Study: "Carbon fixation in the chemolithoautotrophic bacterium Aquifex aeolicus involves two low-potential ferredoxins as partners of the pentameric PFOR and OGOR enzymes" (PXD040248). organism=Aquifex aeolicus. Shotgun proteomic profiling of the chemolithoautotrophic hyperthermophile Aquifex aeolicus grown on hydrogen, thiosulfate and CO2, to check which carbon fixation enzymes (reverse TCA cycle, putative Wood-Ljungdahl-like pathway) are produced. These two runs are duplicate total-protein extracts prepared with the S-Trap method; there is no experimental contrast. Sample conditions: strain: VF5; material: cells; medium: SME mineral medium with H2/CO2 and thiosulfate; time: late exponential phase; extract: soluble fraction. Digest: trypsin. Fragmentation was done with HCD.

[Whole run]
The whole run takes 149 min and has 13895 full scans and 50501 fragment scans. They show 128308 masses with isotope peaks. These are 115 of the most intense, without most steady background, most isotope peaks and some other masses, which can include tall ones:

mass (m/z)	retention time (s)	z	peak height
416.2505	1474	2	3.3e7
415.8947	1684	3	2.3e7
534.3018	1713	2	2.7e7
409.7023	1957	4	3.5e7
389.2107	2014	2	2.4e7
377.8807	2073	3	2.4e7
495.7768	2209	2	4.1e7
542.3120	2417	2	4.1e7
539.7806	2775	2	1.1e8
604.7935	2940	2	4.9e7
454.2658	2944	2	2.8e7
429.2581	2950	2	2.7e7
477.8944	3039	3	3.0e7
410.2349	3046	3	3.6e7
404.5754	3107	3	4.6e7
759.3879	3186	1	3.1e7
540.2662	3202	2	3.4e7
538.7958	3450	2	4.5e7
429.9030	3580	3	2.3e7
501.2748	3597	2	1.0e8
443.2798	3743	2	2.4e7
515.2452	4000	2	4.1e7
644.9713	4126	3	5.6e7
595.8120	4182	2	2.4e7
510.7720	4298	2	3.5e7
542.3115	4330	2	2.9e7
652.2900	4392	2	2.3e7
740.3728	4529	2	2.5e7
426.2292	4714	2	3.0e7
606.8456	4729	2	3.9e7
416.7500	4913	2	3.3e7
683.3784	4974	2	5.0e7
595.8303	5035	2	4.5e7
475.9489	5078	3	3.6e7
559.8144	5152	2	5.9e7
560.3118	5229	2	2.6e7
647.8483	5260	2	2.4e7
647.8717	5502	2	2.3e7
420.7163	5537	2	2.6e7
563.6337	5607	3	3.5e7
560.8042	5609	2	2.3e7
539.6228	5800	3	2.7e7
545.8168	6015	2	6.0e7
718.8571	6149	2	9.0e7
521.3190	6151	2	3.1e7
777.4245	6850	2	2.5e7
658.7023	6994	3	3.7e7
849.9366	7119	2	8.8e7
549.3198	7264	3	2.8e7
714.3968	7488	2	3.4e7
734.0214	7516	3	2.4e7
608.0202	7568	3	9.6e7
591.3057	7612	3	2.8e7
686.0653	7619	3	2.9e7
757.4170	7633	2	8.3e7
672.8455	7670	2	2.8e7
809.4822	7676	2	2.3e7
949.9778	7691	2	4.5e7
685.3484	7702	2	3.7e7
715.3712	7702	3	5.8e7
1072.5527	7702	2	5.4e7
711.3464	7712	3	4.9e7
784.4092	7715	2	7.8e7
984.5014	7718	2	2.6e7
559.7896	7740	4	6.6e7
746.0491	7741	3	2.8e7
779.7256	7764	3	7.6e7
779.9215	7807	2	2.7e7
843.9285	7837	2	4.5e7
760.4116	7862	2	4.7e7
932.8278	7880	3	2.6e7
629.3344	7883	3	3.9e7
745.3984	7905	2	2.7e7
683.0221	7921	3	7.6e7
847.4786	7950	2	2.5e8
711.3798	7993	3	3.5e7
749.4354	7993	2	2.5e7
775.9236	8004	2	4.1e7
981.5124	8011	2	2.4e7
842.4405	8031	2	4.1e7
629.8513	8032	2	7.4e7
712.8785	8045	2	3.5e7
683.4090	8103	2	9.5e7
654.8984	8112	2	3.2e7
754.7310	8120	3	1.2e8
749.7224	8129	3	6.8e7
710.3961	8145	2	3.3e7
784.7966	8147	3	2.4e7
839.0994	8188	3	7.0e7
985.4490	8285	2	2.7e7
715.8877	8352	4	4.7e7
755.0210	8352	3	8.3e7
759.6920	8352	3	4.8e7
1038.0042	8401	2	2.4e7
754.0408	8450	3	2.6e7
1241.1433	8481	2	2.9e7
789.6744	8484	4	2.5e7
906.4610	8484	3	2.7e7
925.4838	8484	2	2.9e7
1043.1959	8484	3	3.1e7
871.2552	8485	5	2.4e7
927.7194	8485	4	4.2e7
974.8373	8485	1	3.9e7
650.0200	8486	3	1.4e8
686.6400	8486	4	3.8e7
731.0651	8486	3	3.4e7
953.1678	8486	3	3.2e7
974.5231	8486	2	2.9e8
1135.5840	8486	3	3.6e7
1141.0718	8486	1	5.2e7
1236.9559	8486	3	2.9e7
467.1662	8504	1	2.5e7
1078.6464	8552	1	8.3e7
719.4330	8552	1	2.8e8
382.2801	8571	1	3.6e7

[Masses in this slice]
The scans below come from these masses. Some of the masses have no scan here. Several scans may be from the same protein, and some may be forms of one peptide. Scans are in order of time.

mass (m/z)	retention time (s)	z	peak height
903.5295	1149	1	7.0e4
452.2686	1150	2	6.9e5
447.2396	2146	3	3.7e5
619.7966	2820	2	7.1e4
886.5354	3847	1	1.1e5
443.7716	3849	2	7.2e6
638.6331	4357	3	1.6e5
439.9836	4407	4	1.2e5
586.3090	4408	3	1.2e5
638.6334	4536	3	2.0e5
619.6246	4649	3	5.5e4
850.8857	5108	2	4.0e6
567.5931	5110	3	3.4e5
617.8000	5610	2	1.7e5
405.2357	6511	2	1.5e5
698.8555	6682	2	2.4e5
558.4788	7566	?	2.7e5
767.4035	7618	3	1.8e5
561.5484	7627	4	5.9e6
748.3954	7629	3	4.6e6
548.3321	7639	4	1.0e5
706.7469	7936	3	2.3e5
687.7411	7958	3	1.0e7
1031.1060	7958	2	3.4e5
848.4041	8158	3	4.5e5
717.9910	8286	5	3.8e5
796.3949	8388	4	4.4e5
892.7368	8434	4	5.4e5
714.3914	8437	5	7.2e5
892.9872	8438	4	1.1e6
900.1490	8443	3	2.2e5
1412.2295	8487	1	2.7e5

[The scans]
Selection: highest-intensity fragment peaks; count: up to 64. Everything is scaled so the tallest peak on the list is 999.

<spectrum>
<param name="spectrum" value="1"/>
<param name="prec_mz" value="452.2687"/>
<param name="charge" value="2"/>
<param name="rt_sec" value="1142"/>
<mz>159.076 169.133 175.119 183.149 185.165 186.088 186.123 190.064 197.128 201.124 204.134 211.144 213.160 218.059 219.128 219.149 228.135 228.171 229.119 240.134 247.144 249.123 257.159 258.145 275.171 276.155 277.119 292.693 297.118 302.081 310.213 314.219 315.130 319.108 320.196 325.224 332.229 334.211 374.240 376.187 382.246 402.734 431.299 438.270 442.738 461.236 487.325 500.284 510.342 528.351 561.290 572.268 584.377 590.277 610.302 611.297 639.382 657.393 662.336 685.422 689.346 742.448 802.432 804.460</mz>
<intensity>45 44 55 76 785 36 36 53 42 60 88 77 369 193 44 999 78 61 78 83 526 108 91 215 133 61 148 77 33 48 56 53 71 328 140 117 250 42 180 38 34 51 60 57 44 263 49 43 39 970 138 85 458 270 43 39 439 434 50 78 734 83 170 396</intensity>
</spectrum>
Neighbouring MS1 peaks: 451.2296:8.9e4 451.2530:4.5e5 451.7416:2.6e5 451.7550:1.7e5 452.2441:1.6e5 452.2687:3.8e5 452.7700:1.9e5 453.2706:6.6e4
Candidates:
  VFEPVKGK | secure, 99%
From: Malate dehydrogenase 1 (mdh1, O67655)
Peak labels: 186.123 y2-H2O | 204.134 y2 | 219.149 a2 | 247.144 b2 | 314.219 y3-H2O | 320.196 y6-H2O(2+) | 325.224 PVK internal | 332.229 y3 | 376.187 b3 | 382.246 PVKG internal | 402.734 y7(2+) | 431.299 y4 | 528.351 y5 | 639.382 y6-H2O | 657.393 y6 | 804.460 y7
Likely co-fragmented peptide: C[+57.0215]GTPIVQK, 2+, precursor 451.74. Ions: 218.059 b2 | 275.171 y2 | 319.108 b3 | 374.240 y3 | 487.325 y4 | 584.377 y5 | 685.422 y6 | 742.448 y7

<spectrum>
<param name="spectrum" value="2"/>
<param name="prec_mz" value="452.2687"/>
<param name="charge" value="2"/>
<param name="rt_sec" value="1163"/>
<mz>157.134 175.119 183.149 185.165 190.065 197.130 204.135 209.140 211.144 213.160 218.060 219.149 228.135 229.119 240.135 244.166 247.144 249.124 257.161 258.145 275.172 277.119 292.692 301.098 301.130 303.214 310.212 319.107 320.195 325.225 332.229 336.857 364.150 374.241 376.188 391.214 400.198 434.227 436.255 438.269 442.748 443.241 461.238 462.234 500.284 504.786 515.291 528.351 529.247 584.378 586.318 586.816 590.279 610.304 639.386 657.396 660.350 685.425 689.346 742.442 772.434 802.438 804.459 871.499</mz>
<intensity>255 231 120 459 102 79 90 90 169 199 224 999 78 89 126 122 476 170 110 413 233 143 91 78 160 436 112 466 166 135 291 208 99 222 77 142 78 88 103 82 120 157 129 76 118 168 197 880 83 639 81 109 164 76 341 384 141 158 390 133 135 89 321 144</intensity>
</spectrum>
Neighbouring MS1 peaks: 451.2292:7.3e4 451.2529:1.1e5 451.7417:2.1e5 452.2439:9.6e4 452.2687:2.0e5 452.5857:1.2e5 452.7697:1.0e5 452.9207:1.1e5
The same precursor as scan 1 and at about the same time. The peaks in common include that scan's b2, b3, y2, y3, y5, y6 and y7.
Candidates:
  VFEPVKGK | secure, 98%
From: Malate dehydrogenase 1 (mdh1, O67655)
Peak labels: 204.135 y2 | 219.149 a2 | 247.144 b2 | 320.195 y6-H2O(2+) | 325.225 PVK internal | 332.229 y3 | 376.188 b3 | 528.351 y5 | 639.386 y6-H2O | 657.396 y6 | 804.459 y7
Likely co-fragmented peptide: C[+57.0215]GTPIVQK, 2+, precursor 451.74. Ions: 218.060 b2 | 275.172 y2 | 319.107 b3 | 374.241 y3 | 529.247 b5 | 584.378 y5 | 685.425 y6 | 742.442 y7

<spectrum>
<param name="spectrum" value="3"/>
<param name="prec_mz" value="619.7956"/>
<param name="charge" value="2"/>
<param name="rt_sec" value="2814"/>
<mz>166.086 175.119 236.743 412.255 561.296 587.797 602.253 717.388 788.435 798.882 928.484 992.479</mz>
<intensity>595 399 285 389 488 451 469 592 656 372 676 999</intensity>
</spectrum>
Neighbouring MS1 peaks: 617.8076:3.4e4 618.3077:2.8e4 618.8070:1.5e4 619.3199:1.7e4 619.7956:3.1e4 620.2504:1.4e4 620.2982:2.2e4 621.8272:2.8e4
Candidates:
  VM[+15.9949]GM[+15.9949]AGVLDSAR | probable, 90%
From: Malate dehydrogenase 1 (mdh1, O67655)
Peak labels: 175.119 y1 | 561.296 y5 | 587.797 precursor-CH4SO(2+) | 717.388 y7 | 788.435 y8 | 928.484 y10-CH4SO | 992.479 y10

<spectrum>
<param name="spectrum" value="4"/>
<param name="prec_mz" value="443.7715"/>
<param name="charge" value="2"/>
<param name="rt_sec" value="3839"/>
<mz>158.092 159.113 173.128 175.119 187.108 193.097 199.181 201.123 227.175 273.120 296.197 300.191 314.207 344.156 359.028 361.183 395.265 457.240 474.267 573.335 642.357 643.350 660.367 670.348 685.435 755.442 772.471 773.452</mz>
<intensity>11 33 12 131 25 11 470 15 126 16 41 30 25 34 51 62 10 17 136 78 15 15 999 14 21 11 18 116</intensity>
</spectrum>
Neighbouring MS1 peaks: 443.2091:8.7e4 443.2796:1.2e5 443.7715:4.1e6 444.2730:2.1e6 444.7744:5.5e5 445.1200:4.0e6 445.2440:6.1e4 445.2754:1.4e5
Candidates:
  IISVIADR | secure, 99%
From: Malate dehydrogenase 1 (mdh1, O67655)
Peak labels: 158.092 y1-NH3 | 159.113 SV-CO internal | 173.128 IS-CO internal | 175.119 y1 | 187.108 SV internal | 199.181 a2 | 201.123 IS internal | 227.175 b2 | 273.120 y2-NH3 | 296.197 b3-H2O | 300.191 ISV internal | 314.207 b3 | 344.156 y3-NH3 | 361.183 y3 | 395.265 b4-H2O | 457.240 y4-NH3 | 474.267 y4 | 573.335 y5 | 642.357 y6-H2O | 660.367 y6 | 755.442 y7-H2O | 773.452 y7

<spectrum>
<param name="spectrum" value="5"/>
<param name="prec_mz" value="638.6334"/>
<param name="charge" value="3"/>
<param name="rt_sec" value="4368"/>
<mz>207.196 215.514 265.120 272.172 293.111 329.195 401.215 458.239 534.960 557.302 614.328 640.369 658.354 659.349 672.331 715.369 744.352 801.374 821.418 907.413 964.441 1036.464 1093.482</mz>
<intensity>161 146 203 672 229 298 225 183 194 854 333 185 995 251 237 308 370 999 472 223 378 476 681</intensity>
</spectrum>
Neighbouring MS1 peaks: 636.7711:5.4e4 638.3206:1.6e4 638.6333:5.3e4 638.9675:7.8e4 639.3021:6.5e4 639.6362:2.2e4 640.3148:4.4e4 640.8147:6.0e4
Candidates:
  [+57.0215]-RLSEEEYEYTGVEPR | outside chance, 25%
  RLSE[+57.0215]EEYEYTGVEPR | outside chance, 20%
  RLSEE[+57.0215]EYEYTGVEPR | outside chance, 20%
From: citrate synthase (unknown stereospecificity) (gltA, O66541), if the peptide is right
Peak labels, assuming the first: 265.120 YT internal | 272.172 y2 | 293.111 EY internal | 401.215 y3 | 557.302 y5 | 658.354 y6 | 672.331 b5 | 801.374 b6 | 821.418 y7 | 964.441 b7 | 1093.482 b8

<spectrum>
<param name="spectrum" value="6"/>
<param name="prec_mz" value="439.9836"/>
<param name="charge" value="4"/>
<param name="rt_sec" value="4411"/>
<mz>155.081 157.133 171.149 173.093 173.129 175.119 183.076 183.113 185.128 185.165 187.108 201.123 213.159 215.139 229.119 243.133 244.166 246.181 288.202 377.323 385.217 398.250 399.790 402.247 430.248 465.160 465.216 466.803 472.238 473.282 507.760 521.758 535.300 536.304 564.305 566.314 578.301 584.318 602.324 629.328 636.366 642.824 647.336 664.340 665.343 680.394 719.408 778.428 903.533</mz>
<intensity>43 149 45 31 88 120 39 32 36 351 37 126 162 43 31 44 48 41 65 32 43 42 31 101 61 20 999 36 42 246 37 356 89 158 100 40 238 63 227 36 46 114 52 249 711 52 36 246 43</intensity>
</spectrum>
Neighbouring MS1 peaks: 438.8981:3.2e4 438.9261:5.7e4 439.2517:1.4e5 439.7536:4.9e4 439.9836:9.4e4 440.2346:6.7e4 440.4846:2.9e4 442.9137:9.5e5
Candidates:
  RPGMSREDLLEANIR | secure, 99%
From: Malate dehydrogenase 1 (mdh1, O67655)
Peak labels: 155.081 PG internal | 175.119 y1 | 201.123 DL-CO internal | 215.139 LE-CO internal | 229.119 DL internal | 243.133 LE internal | 288.202 y2 | 385.217 y3-NH3 | 402.247 y3 | 465.216 b8(2+) | 473.282 y4 | 521.758 b9(2+) | 578.301 b10(2+) | 584.318 y5-H2O | 602.324 y5 | 642.824 b11(2+)

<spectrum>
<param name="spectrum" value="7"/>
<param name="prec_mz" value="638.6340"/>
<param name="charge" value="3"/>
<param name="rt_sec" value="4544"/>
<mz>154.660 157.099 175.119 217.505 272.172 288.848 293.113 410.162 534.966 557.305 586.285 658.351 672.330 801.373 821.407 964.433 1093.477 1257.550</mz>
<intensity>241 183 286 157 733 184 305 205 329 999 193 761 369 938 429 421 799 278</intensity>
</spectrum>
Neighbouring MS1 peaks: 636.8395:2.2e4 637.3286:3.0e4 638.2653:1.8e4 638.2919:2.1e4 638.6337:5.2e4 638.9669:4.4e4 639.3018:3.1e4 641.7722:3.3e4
Candidates:
  [+57.0215]-RLSEEEYEYTGVEPR | outside chance, 35%
  RLSE[+57.0215]EEYEYTGVEPR | outside chance, 15%
  RLSEE[+57.0215]EYEYTGVEPR | outside chance, 15%
From: citrate synthase (unknown stereospecificity) (gltA, O66541), if the peptide is right
Peak labels, assuming the first: 175.119 y1 | 272.172 y2 | 293.113 EY internal | 557.305 y5 | 658.351 y6 | 672.330 b5 | 801.373 b6 | 821.407 y7 | 964.433 b7 | 1093.477 b8

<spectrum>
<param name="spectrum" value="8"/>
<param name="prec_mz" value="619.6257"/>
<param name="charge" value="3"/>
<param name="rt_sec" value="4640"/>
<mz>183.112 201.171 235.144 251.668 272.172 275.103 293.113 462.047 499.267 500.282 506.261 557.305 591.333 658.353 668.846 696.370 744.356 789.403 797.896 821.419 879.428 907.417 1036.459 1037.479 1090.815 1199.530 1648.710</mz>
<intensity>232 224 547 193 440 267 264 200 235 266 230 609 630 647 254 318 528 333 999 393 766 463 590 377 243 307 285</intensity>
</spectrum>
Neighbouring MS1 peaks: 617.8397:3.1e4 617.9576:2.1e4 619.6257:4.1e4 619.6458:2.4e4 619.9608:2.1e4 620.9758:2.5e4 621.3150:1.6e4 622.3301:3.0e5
Candidates:
  RLSEEEYEYTGVEPR | secure, 99%
From: citrate synthase (unknown stereospecificity) (gltA, O66541)
Peak labels: 272.172 y2 | 500.282 y4 | 557.305 y5 | 658.353 y6 | 744.356 b6 | 821.419 y7 | 879.428 a7 | 907.417 b7 | 1036.459 b8 | 1199.530 b9

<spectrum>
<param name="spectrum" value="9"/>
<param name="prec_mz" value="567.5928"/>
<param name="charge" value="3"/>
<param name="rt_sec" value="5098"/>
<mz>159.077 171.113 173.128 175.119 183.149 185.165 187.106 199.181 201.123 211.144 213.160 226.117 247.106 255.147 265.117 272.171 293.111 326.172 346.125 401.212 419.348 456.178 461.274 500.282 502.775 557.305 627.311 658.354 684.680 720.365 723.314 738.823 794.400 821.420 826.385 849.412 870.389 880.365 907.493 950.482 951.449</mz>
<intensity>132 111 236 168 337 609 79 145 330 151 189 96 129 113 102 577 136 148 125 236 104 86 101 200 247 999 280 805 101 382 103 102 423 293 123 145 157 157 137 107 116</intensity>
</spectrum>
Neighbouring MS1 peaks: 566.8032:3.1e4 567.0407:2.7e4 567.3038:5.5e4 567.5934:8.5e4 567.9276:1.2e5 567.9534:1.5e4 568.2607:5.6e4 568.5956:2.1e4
Compared with scan 8, the neutral mass is about 156.10 Da lighter. Recurring here: that scan's y2, y4, y5, y6 and y7. Moved by the same mass: that scan's b8 to 880.365 (b7 here).
Candidates:
  LSEEEYEYTGVEPR | secure, 99%
From: citrate synthase (unknown stereospecificity) (gltA, O66541)
Peak labels: 159.077 TG internal | 173.128 a2 | 175.119 y1 | 201.123 b2 | 247.106 YT-H2O internal | 255.147 y2-NH3 | 265.117 YT internal | 272.171 y2 | 293.111 EY internal | 326.172 VEP internal | 346.125 SEE internal | 401.212 y3 | 456.178 YEY internal | 500.282 y4 | 557.305 y5 | 658.354 y6 | 821.420 y7 | 880.365 b7

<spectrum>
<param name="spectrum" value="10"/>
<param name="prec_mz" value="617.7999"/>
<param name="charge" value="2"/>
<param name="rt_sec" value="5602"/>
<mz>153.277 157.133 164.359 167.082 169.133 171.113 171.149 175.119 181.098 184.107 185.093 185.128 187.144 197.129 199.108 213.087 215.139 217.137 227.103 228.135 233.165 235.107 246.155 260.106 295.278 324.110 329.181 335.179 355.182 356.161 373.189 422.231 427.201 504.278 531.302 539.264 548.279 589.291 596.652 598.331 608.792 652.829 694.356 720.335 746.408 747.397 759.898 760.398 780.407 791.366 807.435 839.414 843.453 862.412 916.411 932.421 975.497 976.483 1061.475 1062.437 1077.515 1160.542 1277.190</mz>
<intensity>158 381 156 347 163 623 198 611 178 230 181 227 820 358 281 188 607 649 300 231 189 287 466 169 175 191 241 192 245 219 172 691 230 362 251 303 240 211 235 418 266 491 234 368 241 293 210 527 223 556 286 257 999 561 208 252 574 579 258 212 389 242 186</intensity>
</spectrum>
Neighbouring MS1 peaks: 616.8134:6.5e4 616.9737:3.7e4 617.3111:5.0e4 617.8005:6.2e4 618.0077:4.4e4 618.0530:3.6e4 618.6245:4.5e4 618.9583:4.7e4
Candidates:
  QMLAAMDIDAR | secure, 99%
From: Malate dehydrogenase 1 (mdh1, O67655)
Peak labels: 175.119 y1 | 246.155 y2 | 260.106 b2 | 355.182 b3-H2O | 356.161 b3-NH3 | 373.189 b3 | 427.201 b4-NH3 | 589.291 y5 | 608.792 precursor-H2O(2+) | 720.335 y6 | 791.366 y7 | 862.412 y8 | 975.497 y9

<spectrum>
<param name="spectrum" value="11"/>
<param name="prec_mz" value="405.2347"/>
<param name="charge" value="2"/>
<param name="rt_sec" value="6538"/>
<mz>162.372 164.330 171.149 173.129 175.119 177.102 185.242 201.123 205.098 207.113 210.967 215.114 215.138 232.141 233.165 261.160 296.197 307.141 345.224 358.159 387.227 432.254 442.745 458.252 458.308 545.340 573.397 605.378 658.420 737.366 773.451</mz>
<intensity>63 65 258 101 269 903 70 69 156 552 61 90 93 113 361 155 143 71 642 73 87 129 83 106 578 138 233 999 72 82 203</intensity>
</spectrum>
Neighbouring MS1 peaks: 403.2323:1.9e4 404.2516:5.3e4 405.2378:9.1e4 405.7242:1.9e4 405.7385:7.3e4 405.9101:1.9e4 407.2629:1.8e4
Candidates:
  GFFIIGR | probable, 90%
From: citrate synthase (unknown stereospecificity) (gltA, O66541)
Peak labels: 175.119 y1 | 177.102 a2 | 205.098 b2 | 215.114 y2-NH3 | 232.141 y2 | 233.165 FI-CO internal | 261.160 FI internal | 345.224 y3 | 458.308 y4 | 605.378 y5

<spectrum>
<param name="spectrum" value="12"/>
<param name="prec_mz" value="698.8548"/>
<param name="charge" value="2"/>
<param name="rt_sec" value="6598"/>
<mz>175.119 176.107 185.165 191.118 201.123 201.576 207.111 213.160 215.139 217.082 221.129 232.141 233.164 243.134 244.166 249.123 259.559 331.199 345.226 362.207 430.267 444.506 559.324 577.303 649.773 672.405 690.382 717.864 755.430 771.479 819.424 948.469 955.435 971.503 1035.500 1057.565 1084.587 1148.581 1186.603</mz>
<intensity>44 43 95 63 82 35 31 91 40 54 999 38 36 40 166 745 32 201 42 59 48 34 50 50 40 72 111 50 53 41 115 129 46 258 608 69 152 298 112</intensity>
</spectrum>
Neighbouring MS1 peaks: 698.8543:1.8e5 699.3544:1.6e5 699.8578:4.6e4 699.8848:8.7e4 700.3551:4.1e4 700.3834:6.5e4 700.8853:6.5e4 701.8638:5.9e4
Candidates:
  TFISEELM[+15.9949]VSPK | secure, 99%
From: Malate dehydrogenase 1 (mdh1, O67655)
Peak labels: 201.123 IS internal | 215.139 EL-CO internal | 217.082 SE internal | 221.129 a2 | 243.134 EL internal | 244.166 y2 | 249.123 b2 | 331.199 y3 | 362.207 b3 | 430.267 y4 | 577.303 y5 | 690.382 y6 | 755.430 y7-CH4SO | 819.424 y7 | 948.469 y8 | 971.503 y9-CH4SO | 1035.500 y9 | 1084.587 y10-CH4SO | 1148.581 y10 | 1186.603 b11-CH4SO

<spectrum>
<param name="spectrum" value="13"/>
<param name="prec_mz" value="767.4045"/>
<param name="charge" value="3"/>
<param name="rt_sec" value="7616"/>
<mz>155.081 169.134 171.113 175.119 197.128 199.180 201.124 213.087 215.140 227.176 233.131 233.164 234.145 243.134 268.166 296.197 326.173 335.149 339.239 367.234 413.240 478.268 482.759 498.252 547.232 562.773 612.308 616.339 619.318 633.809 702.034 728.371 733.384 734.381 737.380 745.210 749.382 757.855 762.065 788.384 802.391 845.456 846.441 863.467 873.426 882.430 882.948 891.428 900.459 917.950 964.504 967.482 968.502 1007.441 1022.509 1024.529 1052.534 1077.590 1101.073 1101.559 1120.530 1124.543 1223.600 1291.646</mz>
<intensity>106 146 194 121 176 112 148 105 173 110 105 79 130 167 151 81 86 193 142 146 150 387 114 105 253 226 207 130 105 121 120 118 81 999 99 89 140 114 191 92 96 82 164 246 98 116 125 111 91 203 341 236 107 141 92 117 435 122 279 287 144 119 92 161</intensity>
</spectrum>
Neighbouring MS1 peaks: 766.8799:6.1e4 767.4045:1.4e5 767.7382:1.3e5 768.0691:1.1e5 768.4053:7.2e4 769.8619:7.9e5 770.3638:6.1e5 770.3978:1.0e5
Candidates:
  VPGLVAHAYEE[+57.0215]LTQEKPFSK | outside chance, 25%
  VPGLVAH[+57.0215]AYEELTQEKPFSK | outside chance, 25%
  VPGLVAHAYE[+57.0215]ELTQEKPFSK | outside chance, 20%
From: citrate synthase (unknown stereospecificity) (gltA, O66541), if the peptide is right
Peak labels, assuming the first: 169.134 a2 | 197.128 b2 | 234.145 y2 | 268.166 PGL internal | 339.239 a4 | 367.234 b4 | 478.268 y4 | 482.759 y8(2+) | 612.308 b11(2+) | 734.381 y19(3+) | 845.456 y7-H2O | 846.441 y7-NH3 | 863.467 y7 | 873.426 y14-H2O(2+) | 882.430 y14(2+) | 917.950 y15(2+) | 964.504 y8 | 967.482 y16(2+) | 1052.534 y18(2+) | 1077.590 y9 | 1101.073 y19(2+) | 1223.600 b11

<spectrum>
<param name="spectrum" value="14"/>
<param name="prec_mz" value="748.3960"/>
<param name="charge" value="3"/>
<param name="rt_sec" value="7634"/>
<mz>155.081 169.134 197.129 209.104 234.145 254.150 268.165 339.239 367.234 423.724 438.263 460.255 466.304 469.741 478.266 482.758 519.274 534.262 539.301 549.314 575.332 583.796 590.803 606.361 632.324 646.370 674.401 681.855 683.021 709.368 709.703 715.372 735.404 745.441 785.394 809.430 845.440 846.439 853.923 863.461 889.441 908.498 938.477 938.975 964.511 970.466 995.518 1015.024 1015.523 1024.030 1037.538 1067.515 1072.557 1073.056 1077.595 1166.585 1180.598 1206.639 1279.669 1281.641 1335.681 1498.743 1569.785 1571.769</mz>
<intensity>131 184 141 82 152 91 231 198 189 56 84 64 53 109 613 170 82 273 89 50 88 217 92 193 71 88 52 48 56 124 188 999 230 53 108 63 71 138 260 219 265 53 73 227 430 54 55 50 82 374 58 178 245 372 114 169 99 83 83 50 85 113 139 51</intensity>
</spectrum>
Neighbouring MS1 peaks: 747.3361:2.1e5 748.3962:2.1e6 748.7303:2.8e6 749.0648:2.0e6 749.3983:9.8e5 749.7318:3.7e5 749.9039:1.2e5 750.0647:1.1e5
Candidates:
  VPGLVAHAYEELTQEKPFSK | secure, 99%
From: citrate synthase (unknown stereospecificity) (gltA, O66541)
Peak labels: 155.081 PG internal | 169.134 a2 | 197.129 b2 | 209.104 AH internal | 234.145 y2 | 254.150 b3 | 268.165 PGL internal | 339.239 a4 | 367.234 b4 | 423.724 y7-NH3(2+) | 460.255 y4-H2O | 466.304 b5 | 478.266 y4 | 482.758 y8(2+) | 519.274 b10(2+) | 539.301 y9(2+) | 575.332 PGLVAH internal | 583.796 b11(2+) | 606.361 y5 | 674.401 b7 | 681.855 b13-H2O(2+) | 683.021 y18(3+) | 715.372 y19(3+) | 735.404 y6 | 745.441 b8 | 785.394 y13(2+) | 846.439 y7-NH3 | 853.923 y14(2+) | 863.461 y7 | 889.441 y15(2+) | 908.498 b9 | 938.975 y16(2+) | 964.511 y8 | 995.518 y17(2+) | 1015.024 y18-H2O(2+) | 1015.523 y18-NH3(2+) | 1024.030 y18(2+) | 1037.538 b10 | 1072.557 y19(2+) | 1073.056 y19(2+)+i | 1077.595 y9 | 1166.585 b11 | 1206.639 y10 | 1279.669 b12 | 1335.681 y11 | 1498.743 y12 | 1569.785 y13

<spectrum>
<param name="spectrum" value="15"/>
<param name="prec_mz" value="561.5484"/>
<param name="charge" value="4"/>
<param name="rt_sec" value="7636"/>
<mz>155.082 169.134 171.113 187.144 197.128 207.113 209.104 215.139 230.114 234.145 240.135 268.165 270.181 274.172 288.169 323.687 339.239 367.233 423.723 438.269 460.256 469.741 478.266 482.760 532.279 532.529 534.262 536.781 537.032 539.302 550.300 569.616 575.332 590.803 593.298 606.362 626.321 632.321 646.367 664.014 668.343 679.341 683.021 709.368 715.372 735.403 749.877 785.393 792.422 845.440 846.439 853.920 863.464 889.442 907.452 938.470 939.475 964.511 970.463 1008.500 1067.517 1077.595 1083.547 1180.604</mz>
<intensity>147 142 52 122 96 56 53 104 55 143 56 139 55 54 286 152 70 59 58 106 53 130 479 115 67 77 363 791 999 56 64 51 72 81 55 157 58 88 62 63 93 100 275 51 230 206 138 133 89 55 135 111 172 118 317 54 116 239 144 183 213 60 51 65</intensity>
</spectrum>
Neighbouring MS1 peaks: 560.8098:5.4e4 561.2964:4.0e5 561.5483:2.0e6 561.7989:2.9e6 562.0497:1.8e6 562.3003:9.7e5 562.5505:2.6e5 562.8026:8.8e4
Same neutral mass as scan 14, in a different charge state and at about the same time. The peaks in common include that scan's y8(2+), y9, y9(2+), y13(2+), y14(2+), y15(2+), y18(3+) and y19(3+).
Candidates:
  VPGLVAHAYEELTQEKPFSK | secure, 99%
From: citrate synthase (unknown stereospecificity) (gltA, O66541)
Peak labels: 169.134 a2 | 197.128 b2 | 234.145 y2 | 268.165 PGL internal | 270.181 GLV internal | 339.239 a4 | 367.233 b4 | 423.723 y7-NH3(2+) | 438.269 PGLVA internal | 460.256 y4-H2O | 478.266 y4 | 482.760 y8(2+) | 536.781 y19(4+) | 537.032 y19(4+)+i | 539.302 y9(2+) | 569.616 y14(3+) | 575.332 PGLVAH internal | 593.298 y15(3+) | 606.362 y5 | 626.321 y16(3+) | 664.014 y17(3+) | 668.343 y11(2+) | 683.021 y18(3+) | 715.372 y19(3+) | 735.403 y6 | 749.877 y12(2+) | 785.393 y13(2+) | 846.439 y7-NH3 | 853.920 y14(2+) | 863.464 y7 | 889.442 y15(2+) | 964.511 y8 | 1077.595 y9

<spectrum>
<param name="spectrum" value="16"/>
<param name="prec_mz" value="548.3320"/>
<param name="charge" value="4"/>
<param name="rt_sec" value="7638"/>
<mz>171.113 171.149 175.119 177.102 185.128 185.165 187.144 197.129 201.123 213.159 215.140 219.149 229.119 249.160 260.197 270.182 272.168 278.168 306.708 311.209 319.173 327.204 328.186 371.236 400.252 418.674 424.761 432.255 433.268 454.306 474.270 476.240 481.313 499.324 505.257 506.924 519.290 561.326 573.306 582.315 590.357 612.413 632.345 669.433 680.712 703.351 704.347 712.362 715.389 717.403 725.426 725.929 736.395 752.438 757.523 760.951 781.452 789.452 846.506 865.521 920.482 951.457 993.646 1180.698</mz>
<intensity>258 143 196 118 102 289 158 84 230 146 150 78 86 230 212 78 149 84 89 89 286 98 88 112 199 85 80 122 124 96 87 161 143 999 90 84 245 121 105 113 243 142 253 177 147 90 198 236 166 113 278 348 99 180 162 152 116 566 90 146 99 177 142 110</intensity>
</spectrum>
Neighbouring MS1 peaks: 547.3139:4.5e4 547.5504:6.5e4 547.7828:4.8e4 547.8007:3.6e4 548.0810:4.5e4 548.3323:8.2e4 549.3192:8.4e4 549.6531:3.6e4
Candidates:
  KTVAVIGAGNVGEHVASLILLK isolated at M+1 | probable, 90%
From: Malate dehydrogenase 1 (mdh1, O67655)
Peak labels: 187.144 y3(2+) | 260.197 y2 | 270.182 VAV internal | 306.708 b6(2+) | 311.209 b3-H2O | 400.252 b4 | 481.313 b5-H2O | 499.324 b5 | 590.357 y11(2+) | 612.413 b6 | 669.433 b7 | 725.426 y14(2+) | 725.929 y14(2+)+i | 752.438 y15-NH3(2+) | 757.523 y7 | 760.951 y15(2+) | 789.452 y16(2+) | 993.646 y9

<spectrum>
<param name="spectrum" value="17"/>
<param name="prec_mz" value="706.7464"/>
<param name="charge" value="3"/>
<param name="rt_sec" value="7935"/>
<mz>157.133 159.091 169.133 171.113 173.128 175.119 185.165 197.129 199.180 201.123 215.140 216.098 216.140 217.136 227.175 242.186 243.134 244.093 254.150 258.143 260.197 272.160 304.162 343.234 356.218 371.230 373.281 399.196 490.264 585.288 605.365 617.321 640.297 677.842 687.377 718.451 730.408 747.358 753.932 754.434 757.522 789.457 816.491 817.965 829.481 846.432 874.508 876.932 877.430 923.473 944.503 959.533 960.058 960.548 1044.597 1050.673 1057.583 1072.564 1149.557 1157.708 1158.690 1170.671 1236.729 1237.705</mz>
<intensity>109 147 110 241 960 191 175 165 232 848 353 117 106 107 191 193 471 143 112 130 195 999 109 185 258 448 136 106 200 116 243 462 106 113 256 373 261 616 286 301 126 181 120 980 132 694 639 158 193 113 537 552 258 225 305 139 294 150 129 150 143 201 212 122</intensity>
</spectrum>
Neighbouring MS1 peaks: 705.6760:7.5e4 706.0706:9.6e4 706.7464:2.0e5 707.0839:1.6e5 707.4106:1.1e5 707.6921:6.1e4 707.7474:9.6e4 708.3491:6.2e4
Candidates:
  TVAVIGAGNVGEH[+57.0215]VASLILLK | favoured, 70%
From: Malate dehydrogenase 1 (mdh1, O67655), if the peptide is right
Peak labels: 173.128 a2 | 201.123 b2 | 242.186 y2-H2O | 254.150 b3-H2O | 258.143 VAS internal | 260.197 y2 | 272.160 b3 | 343.234 a4 | 371.230 b4 | 373.281 y3 | 753.932 y14(2+) | 754.434 y14(2+)+i | 757.522 y7 | 789.457 y15(2+) | 817.965 y16(2+) | 874.508 y17(2+) | 1050.673 y9 | 1236.729 y11

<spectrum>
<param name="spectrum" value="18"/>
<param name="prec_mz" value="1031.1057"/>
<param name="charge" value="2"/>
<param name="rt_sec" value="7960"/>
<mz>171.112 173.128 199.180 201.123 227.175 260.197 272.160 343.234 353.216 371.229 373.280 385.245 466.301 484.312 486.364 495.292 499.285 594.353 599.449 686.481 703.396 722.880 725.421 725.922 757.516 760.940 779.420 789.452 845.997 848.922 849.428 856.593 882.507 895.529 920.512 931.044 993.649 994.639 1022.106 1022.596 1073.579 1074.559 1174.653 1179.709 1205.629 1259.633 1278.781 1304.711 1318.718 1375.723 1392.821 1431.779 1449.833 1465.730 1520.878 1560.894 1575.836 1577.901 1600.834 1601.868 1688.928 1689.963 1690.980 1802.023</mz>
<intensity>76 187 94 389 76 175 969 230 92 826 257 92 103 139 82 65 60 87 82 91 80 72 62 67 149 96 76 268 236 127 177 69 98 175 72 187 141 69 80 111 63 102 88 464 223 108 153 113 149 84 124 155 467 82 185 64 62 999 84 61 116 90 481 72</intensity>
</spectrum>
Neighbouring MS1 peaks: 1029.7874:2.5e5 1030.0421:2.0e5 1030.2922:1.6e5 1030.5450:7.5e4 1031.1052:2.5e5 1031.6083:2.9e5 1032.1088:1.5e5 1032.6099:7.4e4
Candidates:
  TVAVIGAGNVGEHVASLILLK | secure, 99%
From: Malate dehydrogenase 1 (mdh1, O67655)
Peak labels: 171.112 VA internal | 173.128 a2 | 199.180 LI-CO internal | 201.123 b2 | 227.175 LI internal | 260.197 y2 | 272.160 b3 | 343.234 a4 | 353.216 b4-H2O | 371.229 b4 | 373.280 y3 | 385.245 ASLI internal | 466.301 b5-H2O | 484.312 b5 | 486.364 y4 | 594.353 b7-H2O | 599.449 y5 | 686.481 y6 | 722.880 b16-H2O(2+) | 725.421 y14(2+) | 725.922 y14(2+)+i | 757.516 y7 | 760.940 y15(2+) | 779.420 b17-H2O(2+) | 789.452 y16(2+) | 845.997 y17(2+) | 856.593 y8 | 882.507 b10 | 895.529 y18(2+) | 931.044 y19(2+) | 993.649 y9 | 1022.106 precursor-H2O(2+) | 1022.596 precursor-NH3(2+) | 1179.709 y11 | 1205.629 b13 | 1278.781 y12 | 1375.723 b15 | 1392.821 y13 | 1449.833 y14 | 1520.878 y15 | 1575.836 b17 | 1577.901 y16 | 1688.928 b18 | 1690.980 y17 | 1802.023 b19

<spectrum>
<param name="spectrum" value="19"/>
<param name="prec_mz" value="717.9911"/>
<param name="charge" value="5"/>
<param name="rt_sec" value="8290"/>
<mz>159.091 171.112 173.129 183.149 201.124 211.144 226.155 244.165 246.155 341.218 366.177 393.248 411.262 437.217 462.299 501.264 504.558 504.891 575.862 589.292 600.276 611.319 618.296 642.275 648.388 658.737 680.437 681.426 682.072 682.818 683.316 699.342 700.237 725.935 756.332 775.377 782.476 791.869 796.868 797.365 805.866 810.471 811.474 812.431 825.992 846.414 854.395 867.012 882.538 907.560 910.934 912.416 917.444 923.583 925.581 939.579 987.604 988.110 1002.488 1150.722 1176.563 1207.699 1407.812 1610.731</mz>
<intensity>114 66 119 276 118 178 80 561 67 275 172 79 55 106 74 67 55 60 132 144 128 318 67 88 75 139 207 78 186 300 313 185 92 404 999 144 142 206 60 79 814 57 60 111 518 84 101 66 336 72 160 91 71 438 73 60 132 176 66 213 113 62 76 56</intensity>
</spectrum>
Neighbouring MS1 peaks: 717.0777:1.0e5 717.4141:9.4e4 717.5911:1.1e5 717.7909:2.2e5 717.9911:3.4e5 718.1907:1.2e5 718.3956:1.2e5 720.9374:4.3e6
Candidates:
  DIHAYVIGGHGDEM[+15.9949]VPLISISNVGGIPLKDLLPK isolated at M+2 | probable, 90%
  DIHAYVIGGHGDEM[+15.9949]VPLISLSNVGGIPLKDLIPK isolated at M+2 | outside chance, 10%
From: Malate dehydrogenase 1 (mdh1, O67655)
Peak labels, assuming the first: 171.112 IG internal | 183.149 PL-CO internal | 201.124 a2 | 211.144 PL internal | 226.155 y2-H2O | 244.165 y2 | 366.177 b3 | 411.262 PLIS internal | 437.217 b4 | 462.299 y8(2+) | 504.558 b14(3+) | 504.891 b14(3+)+i | 575.862 y11(2+) | 600.276 b5 | 618.296 b12(2+) | 658.737 y19(3+) | 680.437 PLKDLL internal | 682.818 b13(2+) | 683.316 b13(2+)+i | 699.342 b6 | 725.935 y14(2+) | 756.332 b14(2+) | 782.476 y15(2+) | 796.868 b15-H2O(2+) | 797.365 b15-H2O(2+)+i | 805.866 b15(2+) | 812.431 b7 | 825.992 y16(2+) | 854.395 b16(2+) | 882.538 y17(2+) | 910.934 b17(2+) | 923.583 y8 | 987.604 y19(2+) | 988.110 y19(2+)+i | 1150.722 y11 | 1610.731 b15

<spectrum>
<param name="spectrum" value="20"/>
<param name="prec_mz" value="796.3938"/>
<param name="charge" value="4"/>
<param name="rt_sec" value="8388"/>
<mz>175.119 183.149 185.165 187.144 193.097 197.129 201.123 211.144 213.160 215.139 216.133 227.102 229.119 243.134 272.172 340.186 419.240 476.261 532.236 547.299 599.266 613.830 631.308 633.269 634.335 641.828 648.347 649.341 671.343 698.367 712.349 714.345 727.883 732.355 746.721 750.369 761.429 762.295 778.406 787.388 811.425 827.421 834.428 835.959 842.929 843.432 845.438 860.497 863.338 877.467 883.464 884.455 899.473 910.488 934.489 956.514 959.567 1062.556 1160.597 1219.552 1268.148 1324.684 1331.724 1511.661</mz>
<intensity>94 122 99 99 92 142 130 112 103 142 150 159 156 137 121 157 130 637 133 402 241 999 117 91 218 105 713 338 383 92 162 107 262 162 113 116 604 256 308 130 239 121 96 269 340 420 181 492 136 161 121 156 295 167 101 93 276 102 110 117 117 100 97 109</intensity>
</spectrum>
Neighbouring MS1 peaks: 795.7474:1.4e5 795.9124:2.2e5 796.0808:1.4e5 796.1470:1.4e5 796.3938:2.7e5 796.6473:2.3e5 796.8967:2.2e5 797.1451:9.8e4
Candidates:
  VEGYTVTPEGEGYEPLEGSDIVVITAGFPR isolated at M+1 | probable, 90%
From: Malate dehydrogenase 1 (mdh1, O67655)
Peak labels: 175.119 y1 | 201.123 a2 | 229.119 b2 | 272.172 y2 | 340.186 EPL internal | 419.240 y3 | 476.261 y4 | 532.236 b5-H2O | 547.299 y5 | 599.266 PLEGSD internal | 631.308 b6-H2O | 648.347 y6 | 732.355 b7-H2O | 750.369 b7 | 761.429 y7 | 835.959 y16(2+) | 860.497 y8 | 959.567 y9 | 1219.552 b12 | 1331.724 y13 | 1511.661 b14

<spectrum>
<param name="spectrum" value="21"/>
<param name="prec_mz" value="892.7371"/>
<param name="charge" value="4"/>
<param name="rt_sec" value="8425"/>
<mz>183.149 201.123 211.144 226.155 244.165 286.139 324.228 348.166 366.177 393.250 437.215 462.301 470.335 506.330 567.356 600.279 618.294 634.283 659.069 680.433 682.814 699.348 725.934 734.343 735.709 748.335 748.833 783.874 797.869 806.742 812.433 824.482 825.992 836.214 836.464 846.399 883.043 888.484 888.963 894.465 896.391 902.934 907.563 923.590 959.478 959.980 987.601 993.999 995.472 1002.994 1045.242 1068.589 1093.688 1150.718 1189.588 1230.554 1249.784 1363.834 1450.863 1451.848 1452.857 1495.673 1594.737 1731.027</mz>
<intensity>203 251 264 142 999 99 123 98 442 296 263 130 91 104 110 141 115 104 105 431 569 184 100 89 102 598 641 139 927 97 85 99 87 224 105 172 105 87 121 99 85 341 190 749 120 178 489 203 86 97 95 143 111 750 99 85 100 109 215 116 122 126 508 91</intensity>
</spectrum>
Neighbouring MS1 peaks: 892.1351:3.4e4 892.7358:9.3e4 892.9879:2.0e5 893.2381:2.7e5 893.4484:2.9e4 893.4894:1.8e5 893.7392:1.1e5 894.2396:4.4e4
Candidates:
  DIHAYVIGGHGDEMVPLISISNVGGIPLKDLLPK | secure, 98%
From: Malate dehydrogenase 1 (mdh1, O67655)
Peak labels: 183.149 PL-CO internal | 201.123 a2 | 211.144 PL internal | 226.155 y2-H2O | 244.165 y2 | 324.228 PLI internal | 348.166 b3-H2O | 366.177 b3 | 437.215 b4 | 462.301 y8(2+) | 470.335 y4 | 567.356 y5-H2O | 600.279 b5 | 618.294 b12(2+) | 680.433 PLKDLL internal | 682.814 b13(2+) | 699.348 b6 | 725.934 y14(2+) | 735.709 b21(3+) | 748.335 b14(2+) | 748.833 b14(2+)+i | 797.869 b15(2+) | 806.742 b23(3+) | 812.433 b7 | 825.992 y16(2+) | 846.399 b16(2+) | 888.484 precursor-NH3(4+) | 902.934 b17(2+) | 923.590 y8 | 959.478 b18(2+) | 959.980 b18(2+)+i | 987.601 y19(2+) | 993.999 b19-H2O(2+) | 1002.994 b19(2+) | 1093.688 y10 | 1150.718 y11 | 1249.784 y12 | 1363.834 y13 | 1450.863 y14 | 1495.673 b14 | 1594.737 b15

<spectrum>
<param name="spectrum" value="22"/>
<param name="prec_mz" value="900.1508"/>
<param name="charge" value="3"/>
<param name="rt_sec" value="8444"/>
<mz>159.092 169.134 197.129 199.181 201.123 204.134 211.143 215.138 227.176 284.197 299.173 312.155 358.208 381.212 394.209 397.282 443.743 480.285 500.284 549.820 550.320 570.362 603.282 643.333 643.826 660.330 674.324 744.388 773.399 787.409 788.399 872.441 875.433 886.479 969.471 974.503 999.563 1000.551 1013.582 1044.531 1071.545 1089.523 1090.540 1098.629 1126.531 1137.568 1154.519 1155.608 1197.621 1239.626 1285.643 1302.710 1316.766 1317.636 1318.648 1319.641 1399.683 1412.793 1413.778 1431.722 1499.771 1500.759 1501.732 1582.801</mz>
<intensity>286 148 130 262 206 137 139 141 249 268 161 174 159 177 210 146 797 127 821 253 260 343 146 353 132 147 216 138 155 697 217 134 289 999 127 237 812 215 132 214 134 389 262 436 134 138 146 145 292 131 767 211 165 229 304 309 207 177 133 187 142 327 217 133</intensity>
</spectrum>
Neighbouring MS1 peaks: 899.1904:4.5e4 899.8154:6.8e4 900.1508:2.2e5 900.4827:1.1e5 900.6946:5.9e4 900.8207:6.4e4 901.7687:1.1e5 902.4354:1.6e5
Candidates:
  RYAPDAIVIVVTNPVDVMTYVAYK isolated at M+1 | secure, 98%
From: Malate dehydrogenase 1 (mdh1, O67655)
Peak labels: 169.134 PV-CO internal | 197.129 PV internal | 201.123 VT internal | 284.197 AIV internal | 312.155 PVD internal | 381.212 y3 | 394.209 b7(2+) | 397.282 AIVI internal | 443.743 b8(2+) | 480.285 y4 | 500.284 b9(2+) | 549.820 b10(2+) | 550.320 b10(2+)+i | 603.282 b5 | 643.333 y5 | 674.324 b6 | 744.388 y6 | 787.409 b7 | 875.433 y7 | 886.479 b8 | 974.503 y8 | 999.563 b9 | 1089.523 y9 | 1098.629 b10 | 1285.643 y11 | 1399.683 y12 | 1412.793 b13 | 1500.759 y13 | 1582.801 y14-NH3

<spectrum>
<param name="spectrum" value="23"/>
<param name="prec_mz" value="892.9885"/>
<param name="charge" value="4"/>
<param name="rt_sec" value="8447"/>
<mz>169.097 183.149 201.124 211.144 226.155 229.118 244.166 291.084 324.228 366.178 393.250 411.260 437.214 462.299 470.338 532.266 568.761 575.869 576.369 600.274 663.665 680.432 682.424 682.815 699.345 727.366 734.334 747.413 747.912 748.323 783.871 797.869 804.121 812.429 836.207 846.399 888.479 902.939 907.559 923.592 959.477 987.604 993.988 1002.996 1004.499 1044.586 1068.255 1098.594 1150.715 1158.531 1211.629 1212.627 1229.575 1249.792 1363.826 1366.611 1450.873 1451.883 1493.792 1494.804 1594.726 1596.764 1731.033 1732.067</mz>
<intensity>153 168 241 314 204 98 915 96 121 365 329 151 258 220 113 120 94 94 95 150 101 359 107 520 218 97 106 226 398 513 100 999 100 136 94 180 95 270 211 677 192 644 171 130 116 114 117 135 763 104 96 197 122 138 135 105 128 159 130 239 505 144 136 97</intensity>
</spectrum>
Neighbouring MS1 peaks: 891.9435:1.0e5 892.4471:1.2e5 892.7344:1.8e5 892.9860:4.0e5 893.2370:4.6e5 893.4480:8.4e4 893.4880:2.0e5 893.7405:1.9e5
Candidates:
  DIHAYVIGGHGDEMVPLISISNVGGIPLKDLLPK isolated at M+1 | probable, 90%
  DIHAYVIGGHGDEMVPLISLSNVGGIPLKDLIPK isolated at M+1 | outside chance, 10%
From: Malate dehydrogenase 1 (mdh1, O67655)
Peak labels, assuming the first: 183.149 PL-CO internal | 201.124 a2 | 211.144 PL internal | 226.155 y2-H2O | 229.118 b2 | 244.166 y2 | 324.228 PLI internal | 366.178 b3 | 411.260 PLIS internal | 437.214 b4 | 462.299 y8(2+) | 470.338 y4 | 532.266 b10(2+) | 575.869 y11(2+) | 576.369 y11(2+)+i | 600.274 b5 | 680.432 PLKDLL internal | 682.424 y13(2+) | 682.815 b13(2+) | 699.345 b6 | 748.323 b14(2+) | 797.869 b15(2+) | 812.429 b7 | 846.399 b16(2+) | 888.479 precursor-NH3(4+) | 902.939 b17(2+) | 923.592 y8 | 959.477 b18(2+) | 987.604 y19(2+) | 993.988 b19-H2O(2+) | 1002.996 b19(2+) | 1044.586 y30(3+) | 1068.255 y31(3+) | 1150.715 y11 | 1249.792 y12 | 1363.826 y13 | 1450.873 y14 | 1451.883 y14+i | 1594.726 b15

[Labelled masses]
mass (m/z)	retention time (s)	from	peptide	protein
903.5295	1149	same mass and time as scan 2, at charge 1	VFEPVKGK	mdh1
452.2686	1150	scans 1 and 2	VFEPVKGK	mdh1
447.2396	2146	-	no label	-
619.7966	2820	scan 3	VM[+15.9949]GM[+15.9949]AGVLDSAR	mdh1
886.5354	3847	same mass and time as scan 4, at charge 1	IISVIADR	mdh1
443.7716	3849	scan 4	IISVIADR	mdh1
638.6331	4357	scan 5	[+57.0215]-RLSEEEYEYTGVEPR (only a guess)	gltA, if the peptide is right
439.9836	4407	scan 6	RPGMSREDLLEANIR	mdh1
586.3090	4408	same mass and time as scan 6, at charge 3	RPGMSREDLLEANIR	mdh1
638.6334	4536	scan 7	[+57.0215]-RLSEEEYEYTGVEPR (only a guess)	gltA, if the peptide is right
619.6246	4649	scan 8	RLSEEEYEYTGVEPR	gltA
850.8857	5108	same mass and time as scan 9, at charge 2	LSEEEYEYTGVEPR	gltA
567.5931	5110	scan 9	LSEEEYEYTGVEPR	gltA
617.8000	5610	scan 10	QMLAAMDIDAR	mdh1
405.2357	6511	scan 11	GFFIIGR	gltA
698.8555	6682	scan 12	TFISEELM[+15.9949]VSPK	mdh1
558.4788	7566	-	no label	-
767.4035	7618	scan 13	VPGLVAHAYEE[+57.0215]LTQEKPFSK (only a guess)	gltA, if the peptide is right
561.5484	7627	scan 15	VPGLVAHAYEELTQEKPFSK	gltA
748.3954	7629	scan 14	VPGLVAHAYEELTQEKPFSK	gltA
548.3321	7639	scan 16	KTVAVIGAGNVGEHVASLILLK isolated at M+1	mdh1
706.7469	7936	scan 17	TVAVIGAGNVGEH[+57.0215]VASLILLK (uncertain)	mdh1, if the peptide is right
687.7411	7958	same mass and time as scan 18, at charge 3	TVAVIGAGNVGEHVASLILLK	mdh1
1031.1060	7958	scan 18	TVAVIGAGNVGEHVASLILLK	mdh1
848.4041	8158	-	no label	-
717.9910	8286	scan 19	DIHAYVIGGHGDEM[+15.9949]VPLISISNVGGIPLKDLLPK isolated at M+2	mdh1
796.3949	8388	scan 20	VEGYTVTPEGEGYEPLEGSDIVVITAGFPR isolated at M+1	mdh1
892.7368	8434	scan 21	DIHAYVIGGHGDEMVPLISISNVGGIPLKDLLPK	mdh1
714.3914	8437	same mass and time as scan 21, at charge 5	DIHAYVIGGHGDEMVPLISISNVGGIPLKDLLPK	mdh1
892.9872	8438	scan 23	DIHAYVIGGHGDEMVPLISISNVGGIPLKDLLPK isolated at M+1	mdh1
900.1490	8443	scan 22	RYAPDAIVIVVTNPVDVMTYVAYK isolated at M+1	mdh1
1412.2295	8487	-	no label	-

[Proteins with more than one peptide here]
- Scans 1, 2, 3, 4, 6, 10, 12, 16, 18, 19, 20, 21, 22 and 23: 11 peptides of Malate dehydrogenase 1 (mdh1, O67655). These scans cover residues 5-26, 44-51, 57-120, 123-146, 155-166 and 169-214 of its 335 residues. Scan 17 may belong here too.
- Scans 8, 9, 11, 14 and 15: 4 peptides of citrate synthase (unknown stereospecificity) (gltA, O66541). These scans cover residues 209-250 of its 259 residues. Scans 5, 7 and 13 may belong here too.